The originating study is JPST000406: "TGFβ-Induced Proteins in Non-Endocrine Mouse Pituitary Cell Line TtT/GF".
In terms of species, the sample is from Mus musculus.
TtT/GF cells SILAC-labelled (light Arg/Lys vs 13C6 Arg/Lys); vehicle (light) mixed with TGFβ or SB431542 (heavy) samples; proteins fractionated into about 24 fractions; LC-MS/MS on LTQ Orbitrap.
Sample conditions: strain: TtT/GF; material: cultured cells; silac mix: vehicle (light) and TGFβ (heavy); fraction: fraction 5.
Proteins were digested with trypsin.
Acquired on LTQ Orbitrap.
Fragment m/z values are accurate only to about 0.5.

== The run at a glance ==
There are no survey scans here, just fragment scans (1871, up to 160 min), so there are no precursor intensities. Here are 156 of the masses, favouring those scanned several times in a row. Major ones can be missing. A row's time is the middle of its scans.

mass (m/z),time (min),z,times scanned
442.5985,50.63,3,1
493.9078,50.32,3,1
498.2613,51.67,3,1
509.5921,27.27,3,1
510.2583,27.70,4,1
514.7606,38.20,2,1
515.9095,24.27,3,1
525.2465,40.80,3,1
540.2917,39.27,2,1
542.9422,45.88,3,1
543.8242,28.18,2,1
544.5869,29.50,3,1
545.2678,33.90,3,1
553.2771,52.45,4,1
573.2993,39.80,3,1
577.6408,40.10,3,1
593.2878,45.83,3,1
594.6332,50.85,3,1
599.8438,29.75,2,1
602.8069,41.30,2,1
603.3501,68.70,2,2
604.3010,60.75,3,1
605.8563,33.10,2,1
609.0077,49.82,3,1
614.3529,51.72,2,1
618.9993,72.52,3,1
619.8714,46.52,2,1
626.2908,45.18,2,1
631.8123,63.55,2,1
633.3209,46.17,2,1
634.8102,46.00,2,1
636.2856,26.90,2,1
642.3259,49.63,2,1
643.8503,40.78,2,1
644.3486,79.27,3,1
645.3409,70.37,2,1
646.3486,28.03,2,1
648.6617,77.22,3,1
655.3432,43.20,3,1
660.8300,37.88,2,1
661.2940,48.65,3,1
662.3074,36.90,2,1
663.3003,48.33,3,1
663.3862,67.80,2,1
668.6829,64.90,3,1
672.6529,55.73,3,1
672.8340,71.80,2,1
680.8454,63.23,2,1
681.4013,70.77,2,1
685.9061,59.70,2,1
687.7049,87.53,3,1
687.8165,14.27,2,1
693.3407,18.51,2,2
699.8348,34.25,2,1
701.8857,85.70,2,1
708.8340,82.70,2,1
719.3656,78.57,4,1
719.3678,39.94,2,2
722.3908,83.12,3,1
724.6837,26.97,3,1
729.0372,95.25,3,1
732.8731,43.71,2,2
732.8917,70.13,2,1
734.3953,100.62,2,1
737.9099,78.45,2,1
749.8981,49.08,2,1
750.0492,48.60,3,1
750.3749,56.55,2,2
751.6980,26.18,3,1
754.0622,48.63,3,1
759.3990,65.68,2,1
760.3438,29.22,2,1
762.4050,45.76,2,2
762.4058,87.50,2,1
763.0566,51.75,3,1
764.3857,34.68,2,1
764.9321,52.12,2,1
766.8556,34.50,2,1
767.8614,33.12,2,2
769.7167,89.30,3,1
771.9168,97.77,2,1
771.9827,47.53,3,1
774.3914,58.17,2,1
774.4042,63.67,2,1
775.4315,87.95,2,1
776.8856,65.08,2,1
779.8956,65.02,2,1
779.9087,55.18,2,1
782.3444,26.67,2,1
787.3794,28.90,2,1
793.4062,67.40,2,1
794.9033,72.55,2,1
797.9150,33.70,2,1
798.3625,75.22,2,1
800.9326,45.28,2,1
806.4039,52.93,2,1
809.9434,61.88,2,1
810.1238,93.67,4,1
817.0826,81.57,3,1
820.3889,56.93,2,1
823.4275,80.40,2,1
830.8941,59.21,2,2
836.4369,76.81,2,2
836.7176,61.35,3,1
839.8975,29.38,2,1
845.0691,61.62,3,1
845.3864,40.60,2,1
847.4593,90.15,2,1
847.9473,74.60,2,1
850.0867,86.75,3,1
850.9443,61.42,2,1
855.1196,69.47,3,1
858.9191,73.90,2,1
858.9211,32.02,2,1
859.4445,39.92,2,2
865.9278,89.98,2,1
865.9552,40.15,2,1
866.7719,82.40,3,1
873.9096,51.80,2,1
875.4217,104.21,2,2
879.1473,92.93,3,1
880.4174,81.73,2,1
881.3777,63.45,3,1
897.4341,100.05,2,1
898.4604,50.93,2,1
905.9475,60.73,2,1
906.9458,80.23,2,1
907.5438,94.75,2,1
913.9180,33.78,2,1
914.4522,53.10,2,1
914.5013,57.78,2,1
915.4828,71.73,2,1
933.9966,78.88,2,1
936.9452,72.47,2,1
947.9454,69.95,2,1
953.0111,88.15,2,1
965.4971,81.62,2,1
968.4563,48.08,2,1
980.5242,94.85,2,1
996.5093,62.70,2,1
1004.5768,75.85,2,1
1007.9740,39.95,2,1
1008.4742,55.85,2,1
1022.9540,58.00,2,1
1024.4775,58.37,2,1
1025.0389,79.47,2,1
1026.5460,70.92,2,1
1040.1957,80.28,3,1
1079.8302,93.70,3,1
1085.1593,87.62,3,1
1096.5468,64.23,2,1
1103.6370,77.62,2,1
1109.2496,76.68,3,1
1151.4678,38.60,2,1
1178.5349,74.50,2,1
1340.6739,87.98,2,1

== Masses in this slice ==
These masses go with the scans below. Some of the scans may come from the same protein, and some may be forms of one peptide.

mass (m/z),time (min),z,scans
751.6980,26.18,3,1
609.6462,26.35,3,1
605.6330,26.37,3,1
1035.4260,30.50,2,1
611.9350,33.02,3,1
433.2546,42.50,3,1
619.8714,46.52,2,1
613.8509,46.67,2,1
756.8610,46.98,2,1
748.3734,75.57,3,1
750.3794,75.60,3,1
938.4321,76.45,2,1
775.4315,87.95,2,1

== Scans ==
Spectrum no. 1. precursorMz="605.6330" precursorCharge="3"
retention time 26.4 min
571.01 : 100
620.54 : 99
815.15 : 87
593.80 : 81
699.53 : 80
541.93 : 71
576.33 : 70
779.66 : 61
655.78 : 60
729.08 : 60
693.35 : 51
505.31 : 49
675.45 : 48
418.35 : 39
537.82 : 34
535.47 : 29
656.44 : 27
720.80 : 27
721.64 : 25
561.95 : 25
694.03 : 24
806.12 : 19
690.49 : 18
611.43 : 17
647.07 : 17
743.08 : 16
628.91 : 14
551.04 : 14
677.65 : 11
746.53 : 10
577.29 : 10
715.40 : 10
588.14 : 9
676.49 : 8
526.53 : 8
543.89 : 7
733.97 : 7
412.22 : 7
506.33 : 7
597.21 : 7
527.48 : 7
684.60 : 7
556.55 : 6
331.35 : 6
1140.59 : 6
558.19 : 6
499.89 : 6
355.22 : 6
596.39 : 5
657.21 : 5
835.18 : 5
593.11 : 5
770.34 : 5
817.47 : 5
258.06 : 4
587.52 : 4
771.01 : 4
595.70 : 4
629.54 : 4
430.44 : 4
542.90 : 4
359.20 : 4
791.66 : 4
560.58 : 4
Assignments: 258.06 = b3, 359.20 = b4, 412.22 = b5-H2O, 418.35 = y4, 430.44 = b5, 499.89 = b10²⁺, 505.31 = y5, 506.33 = y5 M+1, 535.47 = b11²⁺, 551.04 = y12²⁺, 561.95 = b12-H2O²⁺, 571.01 = b12²⁺, 576.33 = y6, 577.29 = y6 M+1, 611.43 = b13-H2O²⁺, 620.54 = b13²⁺, 628.91 = y13²⁺, 647.07 = b14-H2O²⁺, 655.78 = b14²⁺, 675.45 = y7, 676.49 = y7 M+1, 690.49 = b15-H2O²⁺, 693.35 = y14²⁺, 699.53 = b15²⁺, 715.40 = b7, 729.08 = y15²⁺, 743.08 = b16²⁺, 746.53 = y8, 779.66 = y16²⁺, 791.66 = b17²⁺, 806.12 = y17-H2O²⁺, 815.15 = y17²⁺, 817.47 = y9, 835.18 = b18²⁺, 1140.59 = b12
Best hit: GEATAERPGEAAVASSPSK
Reliability: firm
Next best: none found
Protein: Myristoylated alanine-rich C-kinase substrate (Marcks, P26645)

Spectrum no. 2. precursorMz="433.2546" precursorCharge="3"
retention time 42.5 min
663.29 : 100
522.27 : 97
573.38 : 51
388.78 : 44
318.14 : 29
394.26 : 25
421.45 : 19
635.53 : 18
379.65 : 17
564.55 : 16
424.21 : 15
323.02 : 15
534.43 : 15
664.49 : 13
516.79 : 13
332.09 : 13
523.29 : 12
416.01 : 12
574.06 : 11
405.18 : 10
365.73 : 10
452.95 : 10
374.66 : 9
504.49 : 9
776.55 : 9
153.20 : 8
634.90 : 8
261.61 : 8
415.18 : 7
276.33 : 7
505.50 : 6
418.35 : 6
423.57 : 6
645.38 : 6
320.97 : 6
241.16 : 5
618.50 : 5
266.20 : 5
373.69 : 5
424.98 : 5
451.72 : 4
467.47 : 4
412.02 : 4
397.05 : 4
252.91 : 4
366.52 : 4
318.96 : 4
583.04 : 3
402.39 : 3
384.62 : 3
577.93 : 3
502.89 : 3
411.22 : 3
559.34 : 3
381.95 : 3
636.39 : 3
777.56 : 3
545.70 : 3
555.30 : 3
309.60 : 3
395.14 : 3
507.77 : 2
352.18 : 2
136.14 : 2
Assignments: 136.14 = y1-NH3, 153.20 = y1, 261.61 = y4²⁺, 266.20 = y2, 276.33 = b2, 318.14 = y5²⁺, 332.09 = b5²⁺, 379.65 = b6-H2O²⁺, 388.78 = b6²⁺, 394.26 = y3, 395.14 = y3 M+1, 405.18 = b3, 452.95 = b7²⁺, 516.79 = b8²⁺, 522.27 = y4, 523.29 = y4 M+1, 534.43 = b4, 573.38 = b9²⁺, 635.53 = y5, 636.39 = y5 M+1, 663.29 = b5, 776.55 = b6, 777.56 = b6 M+1
Best hit: R[+6.0201]LEEELQQLK[+6.0201]
Reliability: firm
Next best: none found
Protein: Cytoskeleton-associated protein 4 (Ckap4, Q8BMK4)

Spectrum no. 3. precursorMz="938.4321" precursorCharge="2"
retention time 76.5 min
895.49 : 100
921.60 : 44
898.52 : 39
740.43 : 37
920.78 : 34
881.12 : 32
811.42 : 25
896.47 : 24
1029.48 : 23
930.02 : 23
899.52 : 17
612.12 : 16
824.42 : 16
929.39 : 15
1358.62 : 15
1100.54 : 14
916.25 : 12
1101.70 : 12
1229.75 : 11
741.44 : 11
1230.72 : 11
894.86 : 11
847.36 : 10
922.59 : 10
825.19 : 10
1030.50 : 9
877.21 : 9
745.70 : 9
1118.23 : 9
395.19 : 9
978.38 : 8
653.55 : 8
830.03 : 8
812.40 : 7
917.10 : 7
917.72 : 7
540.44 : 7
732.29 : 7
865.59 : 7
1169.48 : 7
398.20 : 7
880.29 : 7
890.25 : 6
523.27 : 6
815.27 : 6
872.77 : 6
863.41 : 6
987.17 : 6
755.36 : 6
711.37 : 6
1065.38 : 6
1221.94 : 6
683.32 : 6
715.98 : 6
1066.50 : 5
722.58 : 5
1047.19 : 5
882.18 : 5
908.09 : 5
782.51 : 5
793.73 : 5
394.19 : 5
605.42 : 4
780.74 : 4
Assignments: 394.19 = y3-H2O, 395.19 = y3-NH3, 523.27 = y4-NH3, 740.43 = y6, 741.44 = y6 M+1, 811.42 = y7, 812.40 = y7 M+1, 824.42 = y15²⁺, 847.36 = b8, 881.12 = y16²⁺, 898.52 = y8, 899.52 = y8 M+1, 929.39 = p-H2O²⁺, 978.38 = b9, 1029.48 = y9, 1030.50 = y9 M+1, 1065.38 = b10, 1100.54 = y10, 1101.70 = y10 M+1, 1229.75 = y11, 1230.72 = y11 M+1, 1358.62 = y12
Best hit: DISAMEEAMSASLQQHK
Reliability: firm
Next best: none found
Protein: Exocyst complex component 4 (Exoc4, O35382)

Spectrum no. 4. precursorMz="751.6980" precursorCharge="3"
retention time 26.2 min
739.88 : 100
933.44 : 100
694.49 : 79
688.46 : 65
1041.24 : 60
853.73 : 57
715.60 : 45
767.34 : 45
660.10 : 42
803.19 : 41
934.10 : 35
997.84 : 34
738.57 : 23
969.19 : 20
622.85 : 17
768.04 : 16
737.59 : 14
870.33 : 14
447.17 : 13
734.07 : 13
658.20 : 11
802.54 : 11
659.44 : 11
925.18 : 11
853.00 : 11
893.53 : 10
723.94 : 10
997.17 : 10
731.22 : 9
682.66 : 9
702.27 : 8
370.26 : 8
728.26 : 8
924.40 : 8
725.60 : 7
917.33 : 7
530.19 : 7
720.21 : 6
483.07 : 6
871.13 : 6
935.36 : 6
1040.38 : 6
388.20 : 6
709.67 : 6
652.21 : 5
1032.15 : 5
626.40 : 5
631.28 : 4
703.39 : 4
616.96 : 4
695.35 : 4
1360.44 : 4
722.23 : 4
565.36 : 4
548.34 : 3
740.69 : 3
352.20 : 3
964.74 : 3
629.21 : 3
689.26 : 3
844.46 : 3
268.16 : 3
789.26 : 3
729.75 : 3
Assignments: 268.16 = y2, 370.26 = b5-H2O, 388.20 = b5, 447.17 = y8²⁺, 530.19 = b6-H2O, 565.36 = y5, 622.85 = y17³⁺, 631.28 = b7-H2O, 660.10 = y12²⁺, 694.49 = y20³⁺, 702.27 = b8-H2O, 703.39 = b8-H2O M+1, 720.21 = b8, 723.94 = y13²⁺, 728.26 = y21³⁺, 767.34 = y14²⁺, 789.26 = b9-H2O, 803.19 = y15²⁺, 853.73 = y16²⁺, 893.53 = y8, 917.33 = b10-H2O, 933.44 = y17²⁺, 935.36 = b10, 964.74 = y9, 969.19 = y18²⁺, 997.84 = y19²⁺, 1041.24 = y20²⁺, 1360.44 = b14
Best hit: ATSGAC[+57.0215]TASQPQEAPPK[+6.0201]PAEDK[+6.0201]
Reliability: firm
Next best: none found
Protein: Putative lipid scramblase CLPTM1 (Clptm1, Q8VBZ3)

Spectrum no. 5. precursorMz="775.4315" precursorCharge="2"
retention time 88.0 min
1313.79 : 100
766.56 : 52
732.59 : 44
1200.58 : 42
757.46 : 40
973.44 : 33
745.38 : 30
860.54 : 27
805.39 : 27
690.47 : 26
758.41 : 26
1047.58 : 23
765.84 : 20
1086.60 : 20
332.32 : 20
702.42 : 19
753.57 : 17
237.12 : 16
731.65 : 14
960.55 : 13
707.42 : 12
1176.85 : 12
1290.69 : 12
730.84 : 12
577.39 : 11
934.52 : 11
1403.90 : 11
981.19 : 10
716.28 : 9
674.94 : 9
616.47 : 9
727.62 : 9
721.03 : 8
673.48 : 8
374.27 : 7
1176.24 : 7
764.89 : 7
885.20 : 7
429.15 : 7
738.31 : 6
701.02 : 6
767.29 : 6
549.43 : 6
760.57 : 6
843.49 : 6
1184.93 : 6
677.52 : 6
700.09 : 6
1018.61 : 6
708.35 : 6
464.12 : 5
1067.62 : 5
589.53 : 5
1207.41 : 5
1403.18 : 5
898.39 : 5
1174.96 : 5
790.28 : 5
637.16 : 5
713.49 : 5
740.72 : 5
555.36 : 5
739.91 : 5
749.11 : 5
Assignments: 237.12 = b2, 332.32 = b3-H2O, 374.27 = y3, 464.12 = b4, 549.43 = a5, 577.39 = b5, 616.47 = y5, 673.48 = b6-NH3, 690.47 = b6, 702.42 = b12²⁺, 745.38 = y6, 766.56 = p-H2O²⁺, 805.39 = b7, 843.49 = y7-NH3, 860.54 = y7, 934.52 = b8, 973.44 = y8, 1047.58 = b9, 1086.60 = y9, 1200.58 = y10, 1290.69 = b11, 1313.79 = y11, 1403.90 = b12
Best hit: HVLNLLDEIENIK
Reliability: firm
Next best: none found
Protein: Exocyst complex component 4 (Exoc4, O35382)

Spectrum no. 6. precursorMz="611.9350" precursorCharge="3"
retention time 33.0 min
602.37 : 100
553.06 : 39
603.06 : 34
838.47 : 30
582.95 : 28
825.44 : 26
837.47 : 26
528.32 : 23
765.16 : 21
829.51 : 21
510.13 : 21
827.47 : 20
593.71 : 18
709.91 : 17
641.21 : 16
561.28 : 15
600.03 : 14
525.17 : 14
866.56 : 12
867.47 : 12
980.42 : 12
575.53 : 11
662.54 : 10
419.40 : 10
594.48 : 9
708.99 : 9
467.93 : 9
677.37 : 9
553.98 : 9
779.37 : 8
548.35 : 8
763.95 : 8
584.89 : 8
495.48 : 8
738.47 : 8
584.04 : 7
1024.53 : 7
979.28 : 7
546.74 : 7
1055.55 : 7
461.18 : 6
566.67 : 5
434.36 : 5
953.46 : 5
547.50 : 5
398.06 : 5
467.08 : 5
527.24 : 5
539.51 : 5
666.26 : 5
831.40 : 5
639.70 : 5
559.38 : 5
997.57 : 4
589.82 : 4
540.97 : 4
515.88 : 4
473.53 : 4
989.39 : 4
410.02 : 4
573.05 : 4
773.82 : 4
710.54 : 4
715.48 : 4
Assignments: 419.40 = y6²⁺, 528.32 = y8²⁺, 548.35 = y4, 553.06 = b5, 553.98 = b5 M+1, 584.89 = y9²⁺, 677.37 = y5, 709.91 = y11²⁺, 779.37 = b7, 827.47 = b14²⁺, 837.47 = y6, 838.47 = y13²⁺, 866.56 = b8, 997.57 = b9, 1055.55 = y8
Best hit: SAEQHLISMC[+57.0215]EDHDR[+6.0201]
Reliability: firm
Next best: none found
Protein: Bifunctional UDP-N-acetylglucosamine 2-epimerase/N-acetylmannosamine kinase (Gne, Q91WG8)

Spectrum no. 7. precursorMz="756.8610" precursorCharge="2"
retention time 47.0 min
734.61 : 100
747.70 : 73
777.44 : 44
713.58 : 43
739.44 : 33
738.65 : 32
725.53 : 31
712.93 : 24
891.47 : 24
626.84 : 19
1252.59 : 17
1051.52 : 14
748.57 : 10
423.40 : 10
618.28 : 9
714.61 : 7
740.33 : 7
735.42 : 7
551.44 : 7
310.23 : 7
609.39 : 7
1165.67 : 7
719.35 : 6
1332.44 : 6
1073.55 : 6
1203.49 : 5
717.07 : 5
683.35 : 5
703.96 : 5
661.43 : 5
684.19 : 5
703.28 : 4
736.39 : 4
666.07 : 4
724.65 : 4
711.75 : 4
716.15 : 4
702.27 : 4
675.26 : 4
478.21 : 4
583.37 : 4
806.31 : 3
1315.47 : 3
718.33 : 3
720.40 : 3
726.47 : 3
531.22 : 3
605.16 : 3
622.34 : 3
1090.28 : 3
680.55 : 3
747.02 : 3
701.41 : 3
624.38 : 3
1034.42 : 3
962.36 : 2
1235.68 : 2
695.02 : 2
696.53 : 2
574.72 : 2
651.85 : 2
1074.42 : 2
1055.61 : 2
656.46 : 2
Assignments: 310.23 = y2, 423.40 = y3, 551.44 = y4, 583.37 = y9²⁺, 605.16 = b5-NH3, 618.28 = y10-H2O²⁺ or y10-NH3²⁺, 622.34 = b5, 626.84 = y10²⁺, 683.35 = y11²⁺, 718.33 = b6-H2O, 719.35 = b6-NH3, 720.40 = b6-NH3 M+1, 747.70 = p-H2O²⁺, 777.44 = y6, 891.47 = y7, 962.36 = b8, 1034.42 = y8-NH3, 1051.52 = y8, 1073.55 = b9-NH3, 1074.42 = b9-NH3 M+1, 1165.67 = y9, 1203.49 = b10, 1252.59 = y10
Best hit: FLSNC[+57.0215]NPEQLER[+6.0201]
Reliability: firm
Next best: none found
Protein: Small ribosomal subunit protein mS29 (Dap3, Q9ER88)

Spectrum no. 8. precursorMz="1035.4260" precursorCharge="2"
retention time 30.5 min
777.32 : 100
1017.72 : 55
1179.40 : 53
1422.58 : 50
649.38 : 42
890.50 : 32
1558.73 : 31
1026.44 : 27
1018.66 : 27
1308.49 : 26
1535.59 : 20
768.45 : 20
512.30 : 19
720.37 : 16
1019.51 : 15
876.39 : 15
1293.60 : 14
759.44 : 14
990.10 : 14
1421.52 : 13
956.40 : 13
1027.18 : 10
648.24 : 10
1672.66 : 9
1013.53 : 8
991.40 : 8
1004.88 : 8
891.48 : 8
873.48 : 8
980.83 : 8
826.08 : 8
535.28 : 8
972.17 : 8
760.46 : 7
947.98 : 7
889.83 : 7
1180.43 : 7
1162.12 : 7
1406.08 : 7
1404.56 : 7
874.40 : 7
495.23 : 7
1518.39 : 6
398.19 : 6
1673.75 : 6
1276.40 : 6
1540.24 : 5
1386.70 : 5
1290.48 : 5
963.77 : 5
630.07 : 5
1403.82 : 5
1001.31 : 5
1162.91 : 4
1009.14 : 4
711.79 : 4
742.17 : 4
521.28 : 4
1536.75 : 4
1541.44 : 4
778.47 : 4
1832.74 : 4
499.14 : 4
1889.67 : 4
Assignments: 398.19 = y3, 495.23 = y4-NH3, 512.30 = y4, 535.28 = b5, 630.07 = b6-H2O, 648.24 = b6, 649.38 = y5, 711.79 = y12²⁺, 720.37 = y6, 759.44 = y7-H2O or y13-H2O²⁺, 768.45 = y13²⁺, 777.32 = y7, 778.47 = y7 M+1, 826.08 = y14²⁺, 876.39 = y15²⁺, 890.50 = y8, 956.40 = y16²⁺, 1001.31 = y9-H2O, 1026.44 = p-H2O²⁺, 1179.40 = y10, 1276.40 = b11-NH3, 1290.48 = y11-H2O, 1293.60 = b11, 1308.49 = y11, 1421.52 = b13, 1422.58 = y12, 1535.59 = y13, 1536.75 = y13 M+1, 1558.73 = b14, 1672.66 = b15, 1673.75 = b15 M+1, 1832.74 = b16, 1889.67 = b17
Best hit: TGC[+57.0215]TDINEC[+57.0215]EIGAHNC[+57.0215]GR[+6.0201]
Reliability: firm
Next best: none found
Protein: Fibrillin-1 (Fbn1, Q61554)

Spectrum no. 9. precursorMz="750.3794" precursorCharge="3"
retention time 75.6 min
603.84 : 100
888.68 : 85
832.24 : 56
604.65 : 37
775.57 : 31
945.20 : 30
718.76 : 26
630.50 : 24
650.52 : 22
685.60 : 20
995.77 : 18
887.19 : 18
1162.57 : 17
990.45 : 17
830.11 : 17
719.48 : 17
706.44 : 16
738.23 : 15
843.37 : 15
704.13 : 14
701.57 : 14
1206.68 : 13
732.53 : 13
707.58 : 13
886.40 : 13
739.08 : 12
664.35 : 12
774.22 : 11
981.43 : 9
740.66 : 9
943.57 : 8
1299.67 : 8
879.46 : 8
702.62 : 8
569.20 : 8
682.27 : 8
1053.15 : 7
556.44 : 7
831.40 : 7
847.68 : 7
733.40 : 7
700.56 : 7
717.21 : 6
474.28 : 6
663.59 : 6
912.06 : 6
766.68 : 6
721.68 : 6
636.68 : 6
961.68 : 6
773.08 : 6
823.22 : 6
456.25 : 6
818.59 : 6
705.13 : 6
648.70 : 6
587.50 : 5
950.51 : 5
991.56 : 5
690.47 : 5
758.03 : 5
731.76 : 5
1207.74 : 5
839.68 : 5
Assignments: 456.25 = b5-H2O, 474.28 = b5, 556.44 = y4, 569.20 = b6-H2O, 630.50 = b12²⁺ or y16³⁺, 650.52 = y11²⁺, 664.35 = y17³⁺, 682.27 = b7-H2O, 700.56 = b7, 704.13 = b13²⁺, 718.76 = y12²⁺, 738.23 = y6-H2O or b14-H2O²⁺, 775.57 = y13²⁺, 832.24 = y14²⁺, 843.37 = y7, 847.68 = b16²⁺, 888.68 = y15²⁺, 912.06 = b17²⁺, 945.20 = y16²⁺, 950.51 = b9, 961.68 = b18²⁺, 990.45 = y8, 991.56 = y8 M+1, 995.77 = y17²⁺, 1053.15 = y18²⁺, 1162.57 = y10, 1299.67 = y11
Best hit: SGDTLLLLHHGDFSAEEVFR[+6.0201]
Reliability: firm
Next best: none found
Protein: Transmembrane protein 43 (Tmem43, Q9DBS1)

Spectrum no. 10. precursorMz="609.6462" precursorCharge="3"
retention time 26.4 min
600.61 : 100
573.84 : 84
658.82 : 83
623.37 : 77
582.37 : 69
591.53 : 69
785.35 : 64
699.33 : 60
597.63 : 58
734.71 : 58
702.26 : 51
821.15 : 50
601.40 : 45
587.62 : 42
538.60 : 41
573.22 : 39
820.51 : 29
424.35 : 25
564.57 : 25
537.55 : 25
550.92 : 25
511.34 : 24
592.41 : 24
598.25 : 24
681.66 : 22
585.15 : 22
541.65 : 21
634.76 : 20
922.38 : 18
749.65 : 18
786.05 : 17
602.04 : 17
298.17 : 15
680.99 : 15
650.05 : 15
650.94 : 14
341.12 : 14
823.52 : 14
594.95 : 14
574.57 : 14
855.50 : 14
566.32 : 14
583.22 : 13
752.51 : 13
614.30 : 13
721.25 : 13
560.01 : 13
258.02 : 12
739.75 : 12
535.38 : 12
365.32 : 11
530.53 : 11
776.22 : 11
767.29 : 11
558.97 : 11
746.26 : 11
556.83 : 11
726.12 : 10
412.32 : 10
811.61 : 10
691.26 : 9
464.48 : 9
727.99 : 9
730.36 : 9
Assignments: 412.32 = y9²⁺ or b5-H2O, 424.35 = y4, 511.34 = y5, 538.60 = b11²⁺, 573.84 = b12²⁺, 582.37 = y6, 583.22 = y6 M+1, 623.37 = b13²⁺, 658.82 = b14²⁺, 699.33 = y14²⁺, 702.26 = b15²⁺, 746.26 = b16²⁺, 752.51 = y8, 821.15 = y17²⁺, 823.52 = y9
Best hit: GEATAER[+6.0201]PGEAAVASSPSK[+6.0201]
Reliability: firm
Next best: none found
Protein: Myristoylated alanine-rich C-kinase substrate (Marcks, P26645)

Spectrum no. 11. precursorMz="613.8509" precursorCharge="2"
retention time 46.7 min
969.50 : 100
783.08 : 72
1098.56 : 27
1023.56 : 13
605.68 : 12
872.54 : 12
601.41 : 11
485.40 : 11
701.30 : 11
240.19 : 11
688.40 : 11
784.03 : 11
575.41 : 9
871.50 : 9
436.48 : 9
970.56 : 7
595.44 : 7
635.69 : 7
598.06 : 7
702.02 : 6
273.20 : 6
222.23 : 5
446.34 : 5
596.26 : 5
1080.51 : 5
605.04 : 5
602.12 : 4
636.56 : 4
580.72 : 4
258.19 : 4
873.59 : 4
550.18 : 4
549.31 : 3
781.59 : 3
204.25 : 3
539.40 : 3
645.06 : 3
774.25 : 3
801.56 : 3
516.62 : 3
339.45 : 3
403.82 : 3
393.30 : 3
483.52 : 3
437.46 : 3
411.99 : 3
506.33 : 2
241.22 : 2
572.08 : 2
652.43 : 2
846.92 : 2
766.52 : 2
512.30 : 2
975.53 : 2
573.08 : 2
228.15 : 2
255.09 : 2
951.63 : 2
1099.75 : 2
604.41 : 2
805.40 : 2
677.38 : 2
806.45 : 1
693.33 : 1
Assignments: 204.25 = y2, 240.19 = b2-H2O, 258.19 = b2, 446.34 = y4, 485.40 = y9²⁺, 539.40 = b5, 575.41 = y5, 605.04 = p-H2O²⁺, 605.68 = p-NH3²⁺, 652.43 = b6, 688.40 = y6, 781.59 = b7, 801.56 = y7, 872.54 = y8, 873.59 = y8 M+1, 969.50 = y9, 970.56 = y9 M+1, 1023.56 = b9, 1098.56 = y10, 1099.75 = y10 M+1
Best hit: KEPALLELEGK
Reliability: firm
Next best: none found
Protein: Adenylyl cyclase-associated protein 1 (Cap1, P40124)

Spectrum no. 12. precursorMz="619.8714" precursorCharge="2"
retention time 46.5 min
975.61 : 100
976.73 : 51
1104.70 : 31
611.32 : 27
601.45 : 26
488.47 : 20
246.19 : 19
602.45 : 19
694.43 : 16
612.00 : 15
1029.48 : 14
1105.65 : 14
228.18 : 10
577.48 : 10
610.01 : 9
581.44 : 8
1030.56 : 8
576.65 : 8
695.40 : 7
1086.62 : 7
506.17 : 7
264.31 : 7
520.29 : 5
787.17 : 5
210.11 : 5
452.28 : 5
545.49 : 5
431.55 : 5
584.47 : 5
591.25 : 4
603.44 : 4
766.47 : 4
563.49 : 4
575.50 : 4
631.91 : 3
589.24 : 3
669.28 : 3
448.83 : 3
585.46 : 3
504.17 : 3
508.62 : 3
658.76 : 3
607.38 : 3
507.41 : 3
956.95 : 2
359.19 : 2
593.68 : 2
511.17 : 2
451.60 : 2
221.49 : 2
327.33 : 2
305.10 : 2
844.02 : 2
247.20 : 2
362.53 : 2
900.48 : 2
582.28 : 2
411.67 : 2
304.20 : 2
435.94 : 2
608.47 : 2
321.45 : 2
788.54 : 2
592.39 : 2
Assignments: 210.11 = y2, 246.19 = b2-H2O, 264.31 = b2, 452.28 = y4, 488.47 = y9²⁺, 545.49 = b5, 581.44 = y5, 582.28 = y5 M+1, 694.43 = y6, 695.40 = y6 M+1, 900.48 = b8, 975.61 = y9, 976.73 = y9 M+1, 1029.48 = b9, 1030.56 = b9 M+1, 1104.70 = y10, 1105.65 = y10 M+1
Best hit: K[+6.0201]EPALLELEGK[+6.0201]
Reliability: firm
Next best: none found
Protein: Adenylyl cyclase-associated protein 1 (Cap1, P40124)

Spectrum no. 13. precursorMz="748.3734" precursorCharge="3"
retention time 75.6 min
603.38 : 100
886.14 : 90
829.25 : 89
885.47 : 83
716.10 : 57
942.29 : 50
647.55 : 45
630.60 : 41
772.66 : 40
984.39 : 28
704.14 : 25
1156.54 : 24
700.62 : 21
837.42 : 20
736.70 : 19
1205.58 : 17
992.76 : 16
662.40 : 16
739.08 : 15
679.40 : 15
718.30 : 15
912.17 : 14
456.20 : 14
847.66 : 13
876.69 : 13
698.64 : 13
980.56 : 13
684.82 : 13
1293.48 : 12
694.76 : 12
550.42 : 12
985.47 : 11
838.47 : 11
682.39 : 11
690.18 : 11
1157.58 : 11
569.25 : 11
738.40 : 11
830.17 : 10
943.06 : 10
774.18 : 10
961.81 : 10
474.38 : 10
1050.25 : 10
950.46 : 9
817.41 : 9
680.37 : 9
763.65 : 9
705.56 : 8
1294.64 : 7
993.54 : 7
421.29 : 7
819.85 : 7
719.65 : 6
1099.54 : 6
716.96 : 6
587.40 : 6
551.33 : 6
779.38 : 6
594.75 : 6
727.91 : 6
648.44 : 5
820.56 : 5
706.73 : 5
Compared with scan 9, this peptide measures about 6.02 Da lighter. Shared peaks include scan 9's b5, b9, b13²⁺, b16²⁺, b17²⁺ and b18²⁺. Moved by the same mass, divided by the ion's charge: that scan's y7 to 837.42, y8 to 984.39, y10 to 1156.54, y11 to 1293.48, y11²⁺ to 647.55.
Assignments: 421.29 = y3, 456.20 = b5-H2O, 474.38 = b5, 550.42 = y4 or y9²⁺, 587.40 = b6, 630.60 = b12²⁺, 647.55 = y11²⁺, 662.40 = y5-NH3 or y17³⁺, 679.40 = y5, 680.37 = y5 M+1, 682.39 = b7-H2O, 704.14 = b13²⁺, 716.10 = y12²⁺, 719.65 = y19³⁺, 738.40 = b14-H2O²⁺, 772.66 = y13²⁺, 819.85 = y14-H2O²⁺, 829.25 = y14²⁺, 837.42 = y7, 838.47 = y7 M+1, 847.66 = b16²⁺, 885.47 = y15²⁺, 912.17 = b17²⁺, 942.29 = y16²⁺, 950.46 = b9, 961.81 = b18²⁺, 984.39 = y8, 985.47 = y8 M+1, 992.76 = y17²⁺, 1050.25 = y18²⁺, 1099.54 = y9, 1156.54 = y10, 1157.58 = y10 M+1, 1293.48 = y11, 1294.64 = y11 M+1
Best hit: SGDTLLLLHHGDFSAEEVFR
Reliability: firm
Next best: none found
Protein: Transmembrane protein 43 (Tmem43, Q9DBS1)

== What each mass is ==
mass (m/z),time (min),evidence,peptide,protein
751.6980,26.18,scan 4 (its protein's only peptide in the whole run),ATSGAC[+57.0215]TASQPQEAPPK[+6.0201]PAEDK[+6.0201],Clptm1 (rests on one peptide)
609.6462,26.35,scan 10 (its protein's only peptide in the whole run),GEATAER[+6.0201]PGEAAVASSPSK[+6.0201],Marcks (rests on one peptide)
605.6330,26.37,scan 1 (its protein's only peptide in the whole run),GEATAERPGEAAVASSPSK,Marcks (rests on one peptide)
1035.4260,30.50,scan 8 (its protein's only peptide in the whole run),TGC[+57.0215]TDINEC[+57.0215]EIGAHNC[+57.0215]GR[+6.0201],Fbn1 (rests on one peptide)
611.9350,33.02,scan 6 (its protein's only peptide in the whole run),SAEQHLISMC[+57.0215]EDHDR[+6.0201],Gne (rests on one peptide)
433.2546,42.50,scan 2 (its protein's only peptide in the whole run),R[+6.0201]LEEELQQLK[+6.0201],Ckap4 (rests on one peptide)
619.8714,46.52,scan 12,K[+6.0201]EPALLELEGK[+6.0201],Cap1
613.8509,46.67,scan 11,KEPALLELEGK,Cap1
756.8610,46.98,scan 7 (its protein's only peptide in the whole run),FLSNC[+57.0215]NPEQLER[+6.0201],Dap3 (rests on one peptide)
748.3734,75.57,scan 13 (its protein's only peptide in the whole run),SGDTLLLLHHGDFSAEEVFR,Tmem43 (rests on one peptide)
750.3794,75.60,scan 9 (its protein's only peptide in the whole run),SGDTLLLLHHGDFSAEEVFR[+6.0201],Tmem43 (rests on one peptide)
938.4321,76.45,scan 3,DISAMEEAMSASLQQHK,Exoc4
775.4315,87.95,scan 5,HVLNLLDEIENIK,Exoc4

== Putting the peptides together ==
- Scans 3 and 5: 2 peptides of Exocyst complex component 4 (Exoc4, O35382). These scans cover residues 123-135 and 821-837 of its 975 residues.